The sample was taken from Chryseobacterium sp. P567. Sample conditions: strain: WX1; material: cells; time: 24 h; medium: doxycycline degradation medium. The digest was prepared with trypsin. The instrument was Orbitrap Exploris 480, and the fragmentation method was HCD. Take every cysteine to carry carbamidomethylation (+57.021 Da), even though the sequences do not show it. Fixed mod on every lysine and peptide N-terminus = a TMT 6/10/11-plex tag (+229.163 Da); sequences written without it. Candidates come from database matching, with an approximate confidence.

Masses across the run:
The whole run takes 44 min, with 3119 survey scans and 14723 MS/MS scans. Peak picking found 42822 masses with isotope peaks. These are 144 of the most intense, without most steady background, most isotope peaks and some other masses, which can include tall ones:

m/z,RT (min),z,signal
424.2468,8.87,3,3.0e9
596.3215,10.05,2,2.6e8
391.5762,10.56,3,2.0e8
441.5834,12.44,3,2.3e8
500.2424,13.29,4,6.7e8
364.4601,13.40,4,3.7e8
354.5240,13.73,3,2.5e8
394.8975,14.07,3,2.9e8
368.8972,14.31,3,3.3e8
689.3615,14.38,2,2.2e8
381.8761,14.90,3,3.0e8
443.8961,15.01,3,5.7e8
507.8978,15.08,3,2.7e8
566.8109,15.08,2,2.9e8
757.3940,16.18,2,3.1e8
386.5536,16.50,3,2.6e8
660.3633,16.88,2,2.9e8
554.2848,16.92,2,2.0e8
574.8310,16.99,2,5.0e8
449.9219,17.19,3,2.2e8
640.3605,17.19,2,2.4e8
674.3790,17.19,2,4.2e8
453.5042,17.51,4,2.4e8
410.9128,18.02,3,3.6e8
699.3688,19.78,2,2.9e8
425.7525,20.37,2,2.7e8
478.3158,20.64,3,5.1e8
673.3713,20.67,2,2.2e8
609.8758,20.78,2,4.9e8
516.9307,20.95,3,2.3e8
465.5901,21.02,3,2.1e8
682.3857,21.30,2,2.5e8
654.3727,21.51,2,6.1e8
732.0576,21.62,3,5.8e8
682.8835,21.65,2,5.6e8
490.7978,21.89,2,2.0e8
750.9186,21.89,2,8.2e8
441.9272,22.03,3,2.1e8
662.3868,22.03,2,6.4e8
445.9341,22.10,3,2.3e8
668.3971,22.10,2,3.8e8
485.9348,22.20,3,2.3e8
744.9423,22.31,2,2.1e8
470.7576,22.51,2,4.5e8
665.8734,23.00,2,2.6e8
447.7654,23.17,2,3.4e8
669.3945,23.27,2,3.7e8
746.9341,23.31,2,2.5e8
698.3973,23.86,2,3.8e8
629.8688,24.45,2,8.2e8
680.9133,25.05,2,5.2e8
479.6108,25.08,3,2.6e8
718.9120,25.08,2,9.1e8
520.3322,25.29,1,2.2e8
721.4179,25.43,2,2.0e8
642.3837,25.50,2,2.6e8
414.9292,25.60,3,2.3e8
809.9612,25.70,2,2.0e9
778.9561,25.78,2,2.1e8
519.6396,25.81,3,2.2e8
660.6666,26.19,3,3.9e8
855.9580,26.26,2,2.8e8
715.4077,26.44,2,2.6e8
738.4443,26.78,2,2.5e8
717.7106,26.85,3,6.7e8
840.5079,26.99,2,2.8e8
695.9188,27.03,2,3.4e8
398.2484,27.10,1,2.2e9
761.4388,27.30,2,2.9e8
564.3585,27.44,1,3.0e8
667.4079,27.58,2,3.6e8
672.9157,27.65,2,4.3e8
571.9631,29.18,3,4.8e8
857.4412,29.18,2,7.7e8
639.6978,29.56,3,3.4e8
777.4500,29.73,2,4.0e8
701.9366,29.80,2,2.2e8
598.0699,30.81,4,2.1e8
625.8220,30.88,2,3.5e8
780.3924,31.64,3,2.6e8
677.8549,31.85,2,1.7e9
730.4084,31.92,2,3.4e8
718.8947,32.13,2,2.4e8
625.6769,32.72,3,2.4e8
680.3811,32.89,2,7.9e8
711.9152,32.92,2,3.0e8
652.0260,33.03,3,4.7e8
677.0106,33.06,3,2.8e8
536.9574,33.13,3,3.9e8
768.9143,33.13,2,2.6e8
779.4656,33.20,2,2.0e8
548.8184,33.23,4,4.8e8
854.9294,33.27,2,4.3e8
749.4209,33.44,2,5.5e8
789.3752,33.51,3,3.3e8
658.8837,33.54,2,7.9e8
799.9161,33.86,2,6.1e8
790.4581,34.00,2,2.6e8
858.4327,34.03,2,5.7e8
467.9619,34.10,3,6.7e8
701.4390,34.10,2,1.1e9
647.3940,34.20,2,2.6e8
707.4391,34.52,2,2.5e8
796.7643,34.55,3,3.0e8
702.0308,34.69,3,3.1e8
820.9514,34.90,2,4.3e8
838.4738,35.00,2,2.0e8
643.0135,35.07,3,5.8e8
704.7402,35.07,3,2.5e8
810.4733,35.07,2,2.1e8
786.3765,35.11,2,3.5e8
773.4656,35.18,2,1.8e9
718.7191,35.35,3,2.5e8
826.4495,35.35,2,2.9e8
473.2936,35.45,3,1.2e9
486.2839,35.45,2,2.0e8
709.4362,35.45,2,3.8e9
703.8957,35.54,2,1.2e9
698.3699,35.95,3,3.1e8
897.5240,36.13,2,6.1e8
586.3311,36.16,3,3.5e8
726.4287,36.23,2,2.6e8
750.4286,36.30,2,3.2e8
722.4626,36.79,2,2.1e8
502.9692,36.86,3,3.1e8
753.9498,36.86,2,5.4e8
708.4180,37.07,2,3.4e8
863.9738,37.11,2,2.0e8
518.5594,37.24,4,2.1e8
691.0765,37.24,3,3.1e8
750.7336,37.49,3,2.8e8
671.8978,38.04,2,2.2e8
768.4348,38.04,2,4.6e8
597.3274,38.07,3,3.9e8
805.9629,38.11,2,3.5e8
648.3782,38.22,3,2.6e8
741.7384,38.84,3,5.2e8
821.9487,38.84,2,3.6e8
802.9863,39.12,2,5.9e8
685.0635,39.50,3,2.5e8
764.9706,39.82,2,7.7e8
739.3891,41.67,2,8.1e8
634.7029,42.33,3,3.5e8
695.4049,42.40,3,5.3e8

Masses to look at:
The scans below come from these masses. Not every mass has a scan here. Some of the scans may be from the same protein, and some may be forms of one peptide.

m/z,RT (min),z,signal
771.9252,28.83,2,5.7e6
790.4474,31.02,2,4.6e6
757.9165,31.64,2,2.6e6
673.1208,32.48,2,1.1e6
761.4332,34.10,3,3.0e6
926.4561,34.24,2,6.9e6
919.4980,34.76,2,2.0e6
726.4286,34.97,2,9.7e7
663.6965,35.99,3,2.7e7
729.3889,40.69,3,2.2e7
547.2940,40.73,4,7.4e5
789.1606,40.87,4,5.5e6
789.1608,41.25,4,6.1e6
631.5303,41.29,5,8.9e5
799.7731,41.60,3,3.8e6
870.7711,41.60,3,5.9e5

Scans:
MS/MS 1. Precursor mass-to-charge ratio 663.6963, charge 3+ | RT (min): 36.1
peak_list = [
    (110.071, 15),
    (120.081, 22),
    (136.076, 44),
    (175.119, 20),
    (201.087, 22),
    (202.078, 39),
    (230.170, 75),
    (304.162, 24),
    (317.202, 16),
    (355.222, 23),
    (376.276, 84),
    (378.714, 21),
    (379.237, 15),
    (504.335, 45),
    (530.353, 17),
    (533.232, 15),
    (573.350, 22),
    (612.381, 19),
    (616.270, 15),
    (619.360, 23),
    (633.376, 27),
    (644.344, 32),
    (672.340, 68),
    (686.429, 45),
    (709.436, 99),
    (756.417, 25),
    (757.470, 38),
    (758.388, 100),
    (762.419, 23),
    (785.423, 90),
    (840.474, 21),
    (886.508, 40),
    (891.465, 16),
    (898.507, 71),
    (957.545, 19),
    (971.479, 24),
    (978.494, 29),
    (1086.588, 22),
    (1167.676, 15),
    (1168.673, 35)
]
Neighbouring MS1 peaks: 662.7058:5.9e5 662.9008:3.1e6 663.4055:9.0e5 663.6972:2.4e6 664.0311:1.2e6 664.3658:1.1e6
Leading candidate: SPEELLISEEEQK
Posterior probability: 99%
Protein: Sigma-70 family RNA polymerase sigma factor (EU348_16655, A0A411DQS9, Chryseobacterium indologenes)
Assignments:
* 230.170 = tag ion
* 317.202 = b(1)
* 376.276 = y(1)
* 504.335 = y(2)
* 633.376 = y(3)
* 644.344 = a(4)
* 672.340 = b(4)
* 762.419 = y(4)
* 785.423 = b(5)
* 891.465 = y(5)
* 898.507 = b(6)
* 978.494 = y(6)

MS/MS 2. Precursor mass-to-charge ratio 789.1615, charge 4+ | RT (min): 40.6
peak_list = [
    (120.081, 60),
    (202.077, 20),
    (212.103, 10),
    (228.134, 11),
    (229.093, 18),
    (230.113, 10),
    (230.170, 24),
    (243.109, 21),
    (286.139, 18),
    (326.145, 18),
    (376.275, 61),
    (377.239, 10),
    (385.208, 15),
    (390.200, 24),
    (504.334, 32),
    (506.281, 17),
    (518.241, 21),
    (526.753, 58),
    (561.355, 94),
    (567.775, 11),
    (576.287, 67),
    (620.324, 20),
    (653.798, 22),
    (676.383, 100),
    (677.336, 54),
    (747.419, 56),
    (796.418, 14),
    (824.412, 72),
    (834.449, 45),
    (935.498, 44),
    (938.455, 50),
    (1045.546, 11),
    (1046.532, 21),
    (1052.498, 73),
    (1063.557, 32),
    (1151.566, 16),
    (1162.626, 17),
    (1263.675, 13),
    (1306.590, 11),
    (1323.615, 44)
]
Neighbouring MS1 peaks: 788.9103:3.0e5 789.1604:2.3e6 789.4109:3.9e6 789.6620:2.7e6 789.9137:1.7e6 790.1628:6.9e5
Leading candidate: FENGFNNVGDIVLNQTVQTSAN(deam)GQK
Posterior probability: 99%
Protein: Copper-binding protein MbnP-like domain-containing protein (EU348_12590, A0A411DNM6, Chryseobacterium indologenes)
Assignments:
* 120.081 = imm(F)
* 212.103 = internal QT-18
* 228.134 = internal LN
* 229.093 = internal NN
* 230.113 = internal QT
* 230.170 = tag ion
* 243.109 = internal NQ
* 286.139 = internal GDI
* 376.275 = y(1)
* 377.239 = b(1)
* 385.208 = internal VGDI
* 504.334 = y(2)
* 506.281 = b(2)
* 561.355 = y(3)
* 620.324 = b(3)
* 676.383 = y(4)
* 747.419 = y(5)
* 796.418 = a(5)
* 824.412 = b(5)
* 834.449 = y(6)
* 935.498 = y(7)
* 938.455 = b(6)
* 1045.546 = y(8)-18
* 1046.532 = y(8)-17
* 1052.498 = b(7)
* 1063.557 = y(8)
* 1151.566 = b(8)
* 1162.626 = y(9)
* 1263.675 = y(10)
* 1306.590 = b(10)-17
* 1323.615 = b(10)

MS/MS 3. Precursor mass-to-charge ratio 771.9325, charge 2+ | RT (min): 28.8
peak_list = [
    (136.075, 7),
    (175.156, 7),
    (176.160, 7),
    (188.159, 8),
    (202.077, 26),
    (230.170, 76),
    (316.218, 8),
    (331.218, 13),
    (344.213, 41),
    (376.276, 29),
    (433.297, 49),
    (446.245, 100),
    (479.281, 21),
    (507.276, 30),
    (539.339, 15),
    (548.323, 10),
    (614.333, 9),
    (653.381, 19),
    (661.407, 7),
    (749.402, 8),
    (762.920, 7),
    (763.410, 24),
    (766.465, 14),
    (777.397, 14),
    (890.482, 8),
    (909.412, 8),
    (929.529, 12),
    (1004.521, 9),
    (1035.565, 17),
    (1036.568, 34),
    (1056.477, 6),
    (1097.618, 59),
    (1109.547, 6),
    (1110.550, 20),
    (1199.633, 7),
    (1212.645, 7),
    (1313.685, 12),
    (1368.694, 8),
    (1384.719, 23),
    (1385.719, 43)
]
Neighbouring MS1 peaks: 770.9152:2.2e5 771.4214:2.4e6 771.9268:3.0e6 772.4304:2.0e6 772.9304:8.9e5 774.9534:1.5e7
Leading candidate: TDPAYLNYK
Posterior probability: 99%
Protein: AraC family transcriptional regulator (AOB46_02360, A0A0N0ZWI5, Chryseobacterium indologenes)
Assignments:
* 136.075 = imm(Y)
* 230.170 = tag ion
* 331.218 = b(1)
* 376.276 = y(1)
* 446.245 = b(2)
* 539.339 = y(2)
* 614.333 = b(4)
* 653.381 = y(3)
* 749.402 = a(5)
* 762.920 = precursor-18^2+
* 766.465 = y(4)
* 777.397 = b(5)
* 890.482 = b(6)
* 929.529 = y(5)
* 1004.521 = b(7)
* 1097.618 = y(7)
* 1212.645 = y(8)

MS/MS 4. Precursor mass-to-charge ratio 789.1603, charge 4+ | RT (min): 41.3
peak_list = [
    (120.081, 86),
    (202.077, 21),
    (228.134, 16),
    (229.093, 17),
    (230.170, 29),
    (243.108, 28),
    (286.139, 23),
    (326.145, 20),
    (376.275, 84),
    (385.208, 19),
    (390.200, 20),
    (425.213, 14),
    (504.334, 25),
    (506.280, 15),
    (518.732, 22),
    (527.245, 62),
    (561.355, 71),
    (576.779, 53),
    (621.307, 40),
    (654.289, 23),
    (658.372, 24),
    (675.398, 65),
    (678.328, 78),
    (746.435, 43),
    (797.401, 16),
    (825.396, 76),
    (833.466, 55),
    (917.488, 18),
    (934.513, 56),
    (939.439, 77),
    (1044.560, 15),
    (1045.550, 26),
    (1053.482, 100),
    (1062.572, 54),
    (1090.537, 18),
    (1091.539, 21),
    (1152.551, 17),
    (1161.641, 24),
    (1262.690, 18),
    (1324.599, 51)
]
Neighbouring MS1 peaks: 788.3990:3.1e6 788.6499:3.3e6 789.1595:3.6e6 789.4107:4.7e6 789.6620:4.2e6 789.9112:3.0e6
Same precursor as scan 2. A modification may sit on another residue here, which would move the fragments between the two sites. Shared peaks include scan 2's b(2), y(1), y(2) and y(3).
Leading candidate: FEN(deam)GFNNVGDIVLNQTVQTSANGQK
Posterior probability: 99%
Protein: Copper-binding protein MbnP-like domain-containing protein (EU348_12590, A0A411DNM6, Chryseobacterium indologenes)
Assignments:
* 120.081 = imm(F)
* 228.134 = internal LN
* 229.093 = internal NN
* 230.170 = tag ion
* 243.108 = internal NQ
* 286.139 = internal GDI
* 376.275 = y(1)
* 385.208 = internal VGDI
* 504.334 = y(2)
* 506.280 = b(2)
* 561.355 = y(3)
* 621.307 = b(3)
* 658.372 = y(4)-17
* 675.398 = y(4)
* 678.328 = b(4)
* 746.435 = y(5)
* 797.401 = a(5)
* 825.396 = b(5)
* 833.466 = y(6)
* 917.488 = y(7)-17
* 934.513 = y(7)
* 939.439 = b(6)
* 1044.560 = y(8)-18
* 1045.550 = y(8)-17
* 1053.482 = b(7)
* 1062.572 = y(8)
* 1152.551 = b(8)
* 1161.641 = y(9)
* 1262.690 = y(10)
* 1324.599 = b(10)

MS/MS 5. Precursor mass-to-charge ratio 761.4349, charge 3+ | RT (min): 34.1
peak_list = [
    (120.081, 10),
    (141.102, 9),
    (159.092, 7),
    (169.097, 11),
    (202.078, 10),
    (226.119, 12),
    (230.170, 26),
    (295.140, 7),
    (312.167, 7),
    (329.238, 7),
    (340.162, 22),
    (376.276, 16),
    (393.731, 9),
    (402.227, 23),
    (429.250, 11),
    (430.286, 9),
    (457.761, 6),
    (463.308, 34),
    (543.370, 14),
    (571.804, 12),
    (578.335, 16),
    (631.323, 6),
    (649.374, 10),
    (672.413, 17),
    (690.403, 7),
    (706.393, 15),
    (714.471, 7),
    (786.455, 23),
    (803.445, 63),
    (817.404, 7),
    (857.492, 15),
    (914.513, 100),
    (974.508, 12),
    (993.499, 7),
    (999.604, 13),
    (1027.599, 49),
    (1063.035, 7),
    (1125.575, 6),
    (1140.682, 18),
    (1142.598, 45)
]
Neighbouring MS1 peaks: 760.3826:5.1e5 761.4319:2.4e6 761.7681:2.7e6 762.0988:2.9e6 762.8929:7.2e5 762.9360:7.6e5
Leading candidate: VTIENAGIIPAGNPGADSK
Posterior probability: 90%
Protein: beta-N-acetylhexosaminidase (EU348_08710, A0A411DLK2, Chryseobacterium indologenes)
Assignments:
* 141.102 = internal PA-28
* 169.097 = internal PA
* 226.119 = internal PAG
* 230.170 = tag ion
* 329.238 = b(1)
* 340.162 = internal PAGN
* 376.276 = y(1)
* 402.227 = y(6)^2+
* 430.286 = b(2)
* 463.308 = y(2)
* 543.370 = b(3)
* 571.804 = y(10)^2+
* 578.335 = y(3)
* 649.374 = y(4)
* 672.413 = b(4)
* 706.393 = y(5)
* 786.455 = b(5)
* 803.445 = y(6)
* 857.492 = b(6)
* 914.513 = b(7)
* 974.508 = y(8)
* 999.604 = a(8)
* 1027.599 = b(8)
* 1125.575 = y(10)-17
* 1140.682 = b(9)
* 1142.598 = y(10)

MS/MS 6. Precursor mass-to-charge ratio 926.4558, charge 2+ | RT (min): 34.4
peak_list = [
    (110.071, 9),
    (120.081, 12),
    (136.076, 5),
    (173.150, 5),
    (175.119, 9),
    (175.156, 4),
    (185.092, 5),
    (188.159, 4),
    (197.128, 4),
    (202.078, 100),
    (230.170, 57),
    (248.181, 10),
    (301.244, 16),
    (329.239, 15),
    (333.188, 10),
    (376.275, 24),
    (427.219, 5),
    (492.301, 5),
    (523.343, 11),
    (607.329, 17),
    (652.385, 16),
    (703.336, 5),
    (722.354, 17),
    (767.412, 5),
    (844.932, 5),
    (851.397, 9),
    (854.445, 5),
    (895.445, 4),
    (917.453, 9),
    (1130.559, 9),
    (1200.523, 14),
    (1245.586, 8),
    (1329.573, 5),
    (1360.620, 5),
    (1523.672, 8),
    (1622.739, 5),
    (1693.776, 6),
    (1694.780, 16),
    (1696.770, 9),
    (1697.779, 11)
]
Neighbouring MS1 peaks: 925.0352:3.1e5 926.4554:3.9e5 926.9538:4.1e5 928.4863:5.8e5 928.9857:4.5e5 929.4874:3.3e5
Leading candidate: VYDDQ(deam)FSDEFK
Posterior probability: 99%
Protein: 4'-phosphopantetheinyl transferase superfamily protein (EU348_03590, A0A411DIW6, Chryseobacterium indologenes)
Assignments:
* 120.081 = imm(F)
* 136.076 = imm(Y)
* 230.170 = tag ion
* 301.244 = a(1)
* 329.239 = b(1)
* 376.275 = y(1)
* 492.301 = b(2)
* 523.343 = y(2)
* 607.329 = b(3)
* 652.385 = y(3)
* 722.354 = b(4)
* 767.412 = y(4)
* 851.397 = b(5)
* 854.445 = y(5)
* 917.453 = precursor-18^2+
* 1130.559 = y(7)
* 1200.523 = b(8)
* 1245.586 = y(8)
* 1329.573 = b(9)
* 1360.620 = y(9)
* 1523.672 = y(10)

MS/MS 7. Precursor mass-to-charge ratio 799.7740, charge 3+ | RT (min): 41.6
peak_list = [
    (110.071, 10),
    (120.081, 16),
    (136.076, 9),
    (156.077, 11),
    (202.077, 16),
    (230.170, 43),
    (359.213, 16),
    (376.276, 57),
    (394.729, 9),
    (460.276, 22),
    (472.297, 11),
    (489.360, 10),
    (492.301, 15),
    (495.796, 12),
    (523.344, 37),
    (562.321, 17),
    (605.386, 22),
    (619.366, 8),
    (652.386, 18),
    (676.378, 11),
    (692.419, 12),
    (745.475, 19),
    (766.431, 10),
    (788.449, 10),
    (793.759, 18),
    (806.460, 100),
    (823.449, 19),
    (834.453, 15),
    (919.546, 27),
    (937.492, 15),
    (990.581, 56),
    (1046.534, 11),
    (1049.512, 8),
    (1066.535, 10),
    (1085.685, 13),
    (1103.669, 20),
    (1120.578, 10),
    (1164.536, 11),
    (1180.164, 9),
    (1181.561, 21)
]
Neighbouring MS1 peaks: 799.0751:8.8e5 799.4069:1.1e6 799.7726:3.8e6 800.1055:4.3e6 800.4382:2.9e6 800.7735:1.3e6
Leading candidate: YVISNIALIDENGNEFK
Posterior probability: 99%
Protein: Copper-binding protein MbnP-like domain-containing protein (EU348_12590, A0A411DNM6, Chryseobacterium indologenes)
Assignments:
* 120.081 = imm(F)
* 136.076 = imm(Y)
* 230.170 = tag ion
* 376.276 = y(1)
* 492.301 = b(2)
* 523.344 = y(2)
* 605.386 = b(3)
* 652.386 = y(3)
* 692.419 = b(4)
* 766.431 = y(4)
* 788.449 = b(5)-18
* 806.460 = b(5)
* 823.449 = y(5)
* 919.546 = b(6)
* 937.492 = y(6)
* 990.581 = b(7)
* 1049.512 = y(7)-17
* 1066.535 = y(7)
* 1103.669 = b(8)
* 1164.536 = y(8)-17
* 1181.561 = y(8)

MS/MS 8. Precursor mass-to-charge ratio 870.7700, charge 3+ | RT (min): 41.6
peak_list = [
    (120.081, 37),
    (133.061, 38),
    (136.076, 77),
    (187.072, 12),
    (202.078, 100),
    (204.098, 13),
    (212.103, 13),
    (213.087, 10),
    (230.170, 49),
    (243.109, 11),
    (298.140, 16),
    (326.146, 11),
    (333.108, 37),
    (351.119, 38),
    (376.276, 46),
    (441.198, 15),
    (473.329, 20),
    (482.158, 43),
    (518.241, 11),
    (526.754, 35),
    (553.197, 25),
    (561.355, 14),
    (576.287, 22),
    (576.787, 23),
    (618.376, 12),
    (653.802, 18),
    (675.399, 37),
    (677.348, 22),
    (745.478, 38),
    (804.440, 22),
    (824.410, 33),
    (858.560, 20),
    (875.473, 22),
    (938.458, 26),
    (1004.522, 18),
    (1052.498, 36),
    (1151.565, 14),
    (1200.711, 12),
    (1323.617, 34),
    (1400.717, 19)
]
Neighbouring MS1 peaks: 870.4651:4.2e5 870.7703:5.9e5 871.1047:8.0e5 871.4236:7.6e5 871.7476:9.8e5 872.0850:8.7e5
Compared with scan 2, this peptide measures about 543.33 Da lighter. Shared peaks include that scan's b(5), b(6), b(7), b(8) and b(10).
Leading candidate: FENGFNNVGDIVLNQTVQTSAN
Posterior probability: 90%
Protein: Copper-binding protein MbnP-like domain-containing protein (EU348_12590, A0A411DNM6, Chryseobacterium indologenes)
Assignments:
* 120.081 = imm(F)
* 133.061 = y(1)
* 187.072 = y(2)-17
* 204.098 = y(2)
* 230.170 = tag ion
* 677.348 = b(4)
* 824.410 = b(5)
* 938.458 = b(6)
* 1052.498 = b(7)
* 1151.565 = b(8)
* 1323.617 = b(10)

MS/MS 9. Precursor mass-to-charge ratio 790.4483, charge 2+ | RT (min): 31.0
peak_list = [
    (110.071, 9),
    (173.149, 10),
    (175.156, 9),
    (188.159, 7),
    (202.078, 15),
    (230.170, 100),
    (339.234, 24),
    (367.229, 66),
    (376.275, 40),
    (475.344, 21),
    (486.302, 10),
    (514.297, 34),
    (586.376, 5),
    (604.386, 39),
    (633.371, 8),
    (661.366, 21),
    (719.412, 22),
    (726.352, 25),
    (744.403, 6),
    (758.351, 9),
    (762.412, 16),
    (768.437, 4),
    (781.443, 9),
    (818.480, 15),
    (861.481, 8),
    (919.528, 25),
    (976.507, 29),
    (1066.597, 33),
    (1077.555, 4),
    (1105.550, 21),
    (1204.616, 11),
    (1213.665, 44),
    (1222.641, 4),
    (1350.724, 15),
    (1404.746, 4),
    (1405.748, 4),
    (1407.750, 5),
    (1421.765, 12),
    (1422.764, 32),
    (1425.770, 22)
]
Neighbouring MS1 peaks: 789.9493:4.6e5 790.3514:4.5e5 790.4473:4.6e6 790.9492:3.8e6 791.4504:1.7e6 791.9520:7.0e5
Leading candidate: HFFTVDEVK
Posterior probability: 99%
Protein: beta-N-acetylhexosaminidase (EU348_08710, A0A411DLK2, Chryseobacterium indologenes)
Assignments:
* 110.071 = imm(H)
* 230.170 = tag ion
* 339.234 = a(1)
* 367.229 = b(1)
* 376.275 = y(1)
* 475.344 = y(2)
* 486.302 = a(2)
* 514.297 = b(2)
* 586.376 = y(3)-18
* 604.386 = y(3)
* 633.371 = a(3)
* 661.366 = b(3)
* 719.412 = y(4)
* 744.403 = b(4)-18
* 762.412 = b(4)
* 781.443 = precursor-18^2+
* 818.480 = y(5)
* 861.481 = b(5)
* 919.528 = y(6)
* 976.507 = b(6)
* 1066.597 = y(7)
* 1077.555 = a(7)
* 1105.550 = b(7)
* 1204.616 = b(8)
* 1213.665 = y(8)

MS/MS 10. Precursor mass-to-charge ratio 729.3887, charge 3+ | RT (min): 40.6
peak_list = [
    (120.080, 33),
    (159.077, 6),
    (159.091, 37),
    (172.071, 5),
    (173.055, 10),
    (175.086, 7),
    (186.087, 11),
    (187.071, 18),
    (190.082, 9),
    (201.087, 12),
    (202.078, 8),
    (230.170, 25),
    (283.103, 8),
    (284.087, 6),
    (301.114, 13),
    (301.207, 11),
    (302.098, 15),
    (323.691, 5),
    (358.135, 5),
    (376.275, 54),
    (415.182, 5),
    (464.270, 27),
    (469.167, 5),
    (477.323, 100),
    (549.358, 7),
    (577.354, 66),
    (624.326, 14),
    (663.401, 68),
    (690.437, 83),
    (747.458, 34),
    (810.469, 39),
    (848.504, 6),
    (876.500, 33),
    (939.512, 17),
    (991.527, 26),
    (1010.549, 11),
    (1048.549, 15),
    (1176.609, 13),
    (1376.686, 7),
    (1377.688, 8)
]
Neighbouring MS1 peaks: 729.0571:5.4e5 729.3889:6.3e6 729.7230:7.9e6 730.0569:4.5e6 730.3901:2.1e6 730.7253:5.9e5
Leading candidate: AYLLGQ(deam)DGQAEFWTK
Posterior probability: 99%
Protein: Copper-binding protein MbnP-like domain-containing protein (EU348_12590, A0A411DNM6, Chryseobacterium indologenes)
Assignments:
* 120.080 = imm(F)
* 159.077 = internal GQ(deam)-28
* 159.091 = imm(W)
* 173.055 = internal DG
* 186.087 = internal GQ
* 187.071 = internal GQ(deam)
* 201.087 = internal AE
* 230.170 = tag ion
* 301.114 = internal DGQ
* 301.207 = b(1)
* 302.098 = internal GQ(deam)D
* 323.691 = y(3)-17^2+
* 376.275 = y(1)
* 415.182 = internal LGQ(deam)D
* 464.270 = b(2)
* 477.323 = y(2)
* 549.358 = a(3)
* 577.354 = b(3)
* 663.401 = y(3)
* 690.437 = b(4)
* 747.458 = b(5)
* 810.469 = y(4)
* 848.504 = a(6)
* 876.500 = b(6)
* 939.512 = y(5)
* 991.527 = b(7)
* 1010.549 = y(6)
* 1048.549 = b(8)
* 1176.609 = b(9)
* 1376.686 = b(11)
* 1377.688 = b(11) isotope

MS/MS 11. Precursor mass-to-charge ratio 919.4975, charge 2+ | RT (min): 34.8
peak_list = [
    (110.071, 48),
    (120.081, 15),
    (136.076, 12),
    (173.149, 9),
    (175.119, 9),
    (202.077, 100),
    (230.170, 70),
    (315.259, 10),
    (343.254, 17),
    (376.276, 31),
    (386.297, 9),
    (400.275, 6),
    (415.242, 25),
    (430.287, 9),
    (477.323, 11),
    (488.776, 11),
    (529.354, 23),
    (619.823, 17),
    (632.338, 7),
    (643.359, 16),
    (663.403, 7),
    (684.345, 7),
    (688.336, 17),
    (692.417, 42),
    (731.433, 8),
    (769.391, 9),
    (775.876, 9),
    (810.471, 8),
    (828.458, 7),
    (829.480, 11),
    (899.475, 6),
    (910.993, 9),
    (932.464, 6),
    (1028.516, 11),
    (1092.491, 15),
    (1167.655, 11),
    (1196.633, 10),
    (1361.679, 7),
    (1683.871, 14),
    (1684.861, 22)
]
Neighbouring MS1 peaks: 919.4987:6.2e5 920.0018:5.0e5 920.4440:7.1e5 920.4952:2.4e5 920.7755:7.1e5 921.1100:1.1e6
Against scan 10, this peptide measures about 348.16 Da lighter. The peaks in common include that scan's y(1), y(2), y(3) and y(4). Shifted by that mass: that scan's b(7) to 643.359 (b(4) here), b(11) to 1028.516 (b(8) here).
Leading candidate: LGQDGQAEFWTK
Posterior probability: 99%
Protein: Copper-binding protein MbnP-like domain-containing protein (EU348_12590, A0A411DNM6, Chryseobacterium indologenes)
Assignments:
* 120.081 = imm(F)
* 230.170 = tag ion
* 315.259 = a(1)
* 343.254 = b(1)
* 376.276 = y(1)
* 400.275 = b(2)
* 477.323 = y(2)
* 643.359 = b(4)
* 663.403 = y(3)
* 810.471 = y(4)
* 899.475 = b(7)
* 1028.516 = b(8)
* 1361.679 = b(10)

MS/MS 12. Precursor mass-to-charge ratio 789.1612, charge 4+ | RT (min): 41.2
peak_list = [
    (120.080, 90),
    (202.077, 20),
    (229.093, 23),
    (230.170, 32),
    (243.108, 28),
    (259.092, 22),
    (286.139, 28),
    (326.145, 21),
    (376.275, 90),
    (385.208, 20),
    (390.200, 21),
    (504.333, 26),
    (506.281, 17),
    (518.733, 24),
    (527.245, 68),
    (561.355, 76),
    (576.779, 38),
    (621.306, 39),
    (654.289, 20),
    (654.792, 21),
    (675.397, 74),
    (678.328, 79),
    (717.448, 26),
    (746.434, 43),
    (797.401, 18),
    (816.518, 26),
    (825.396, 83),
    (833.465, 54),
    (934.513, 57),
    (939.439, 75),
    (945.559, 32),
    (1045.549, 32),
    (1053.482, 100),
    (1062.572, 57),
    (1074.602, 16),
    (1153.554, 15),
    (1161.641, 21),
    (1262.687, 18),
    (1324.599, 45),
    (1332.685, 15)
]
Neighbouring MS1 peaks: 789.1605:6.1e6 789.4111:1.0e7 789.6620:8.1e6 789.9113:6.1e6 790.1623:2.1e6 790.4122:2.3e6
The same precursor as scan 2. A modification may sit on another residue here, which would move the fragments between the two sites. The peaks in common include scan 2's b(2), y(1), y(2) and y(3).
Leading candidate: FEN(deam)GFNNVGDIVLNQTVQTSANGQK
Posterior probability: 99%
Protein: Copper-binding protein MbnP-like domain-containing protein (EU348_12590, A0A411DNM6, Chryseobacterium indologenes)
Assignments:
* 120.080 = imm(F)
* 229.093 = internal NN
* 230.170 = tag ion
* 243.108 = internal NQ
* 286.139 = internal GDI
* 376.275 = y(1)
* 385.208 = internal VGDI
* 504.333 = y(2)
* 506.281 = b(2)
* 561.355 = y(3)
* 621.306 = b(3)
* 675.397 = y(4)
* 678.328 = b(4)
* 746.434 = y(5)
* 797.401 = a(5)
* 825.396 = b(5)
* 833.465 = y(6)
* 934.513 = y(7)
* 939.439 = b(6)
* 1045.549 = y(8)-17
* 1053.482 = b(7)
* 1062.572 = y(8)
* 1161.641 = y(9)
* 1262.687 = y(10)
* 1324.599 = b(10)

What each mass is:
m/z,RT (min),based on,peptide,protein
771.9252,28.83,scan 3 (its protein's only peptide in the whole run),TDPAYLNYK,AraC family transcriptional regulator (A0A0N0ZWI5) (rests on one peptide)
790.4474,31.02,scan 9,HFFTVDEVK,beta-N-acetylhexosaminidase (A0A411DLK2)
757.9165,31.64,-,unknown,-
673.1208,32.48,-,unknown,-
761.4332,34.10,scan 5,VTIENAGIIPAGNPGADSK,beta-N-acetylhexosaminidase (A0A411DLK2)
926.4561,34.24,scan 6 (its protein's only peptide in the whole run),VYDDQ(deam)FSDEFK,4'-phosphopantetheinyl transferase superfamily protein (A0A411DIW6) (rests on one peptide)
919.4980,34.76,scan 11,LGQDGQAEFWTK,Copper-binding protein MbnP-like domain-containing protein (A0A411DNM6)
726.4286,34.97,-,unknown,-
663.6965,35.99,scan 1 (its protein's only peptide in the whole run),SPEELLISEEEQK,Sigma-70 family RNA polymerase sigma factor (A0A411DQS9) (rests on one peptide)
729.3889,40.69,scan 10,AYLLGQ(deam)DGQAEFWTK,Copper-binding protein MbnP-like domain-containing protein (A0A411DNM6)
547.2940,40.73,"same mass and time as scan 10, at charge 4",AYLLGQ(deam)DGQAEFWTK,Copper-binding protein MbnP-like domain-containing protein (A0A411DNM6)
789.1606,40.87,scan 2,FENGFNNVGDIVLNQTVQTSAN(deam)GQK,Copper-binding protein MbnP-like domain-containing protein (A0A411DNM6)
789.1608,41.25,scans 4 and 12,FEN(deam)GFNNVGDIVLNQTVQTSANGQK,Copper-binding protein MbnP-like domain-containing protein (A0A411DNM6)
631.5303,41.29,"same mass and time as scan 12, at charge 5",FEN(deam)GFNNVGDIVLNQTVQTSANGQK,Copper-binding protein MbnP-like domain-containing protein (A0A411DNM6)
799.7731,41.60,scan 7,YVISNIALIDENGNEFK,Copper-binding protein MbnP-like domain-containing protein (A0A411DNM6)
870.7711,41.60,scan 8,FENGFNNVGDIVLNQTVQTSAN,Copper-binding protein MbnP-like domain-containing protein (A0A411DNM6)

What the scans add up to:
- Scans 2, 4, 7, 8, 10, 11 and 12: 5 peptides of Copper-binding protein MbnP-like domain-containing protein (EU348_12590, A0A411DNM6, Chryseobacterium indologenes). These scans cover residues 43-67, 75-91 and 139-153 of its 276 residues.
- Scans 5 and 9: 2 peptides of beta-N-acetylhexosaminidase (EU348_08710, A0A411DLK2, Chryseobacterium indologenes). These scans cover residues 161-169 and 725-743 of its 754 residues.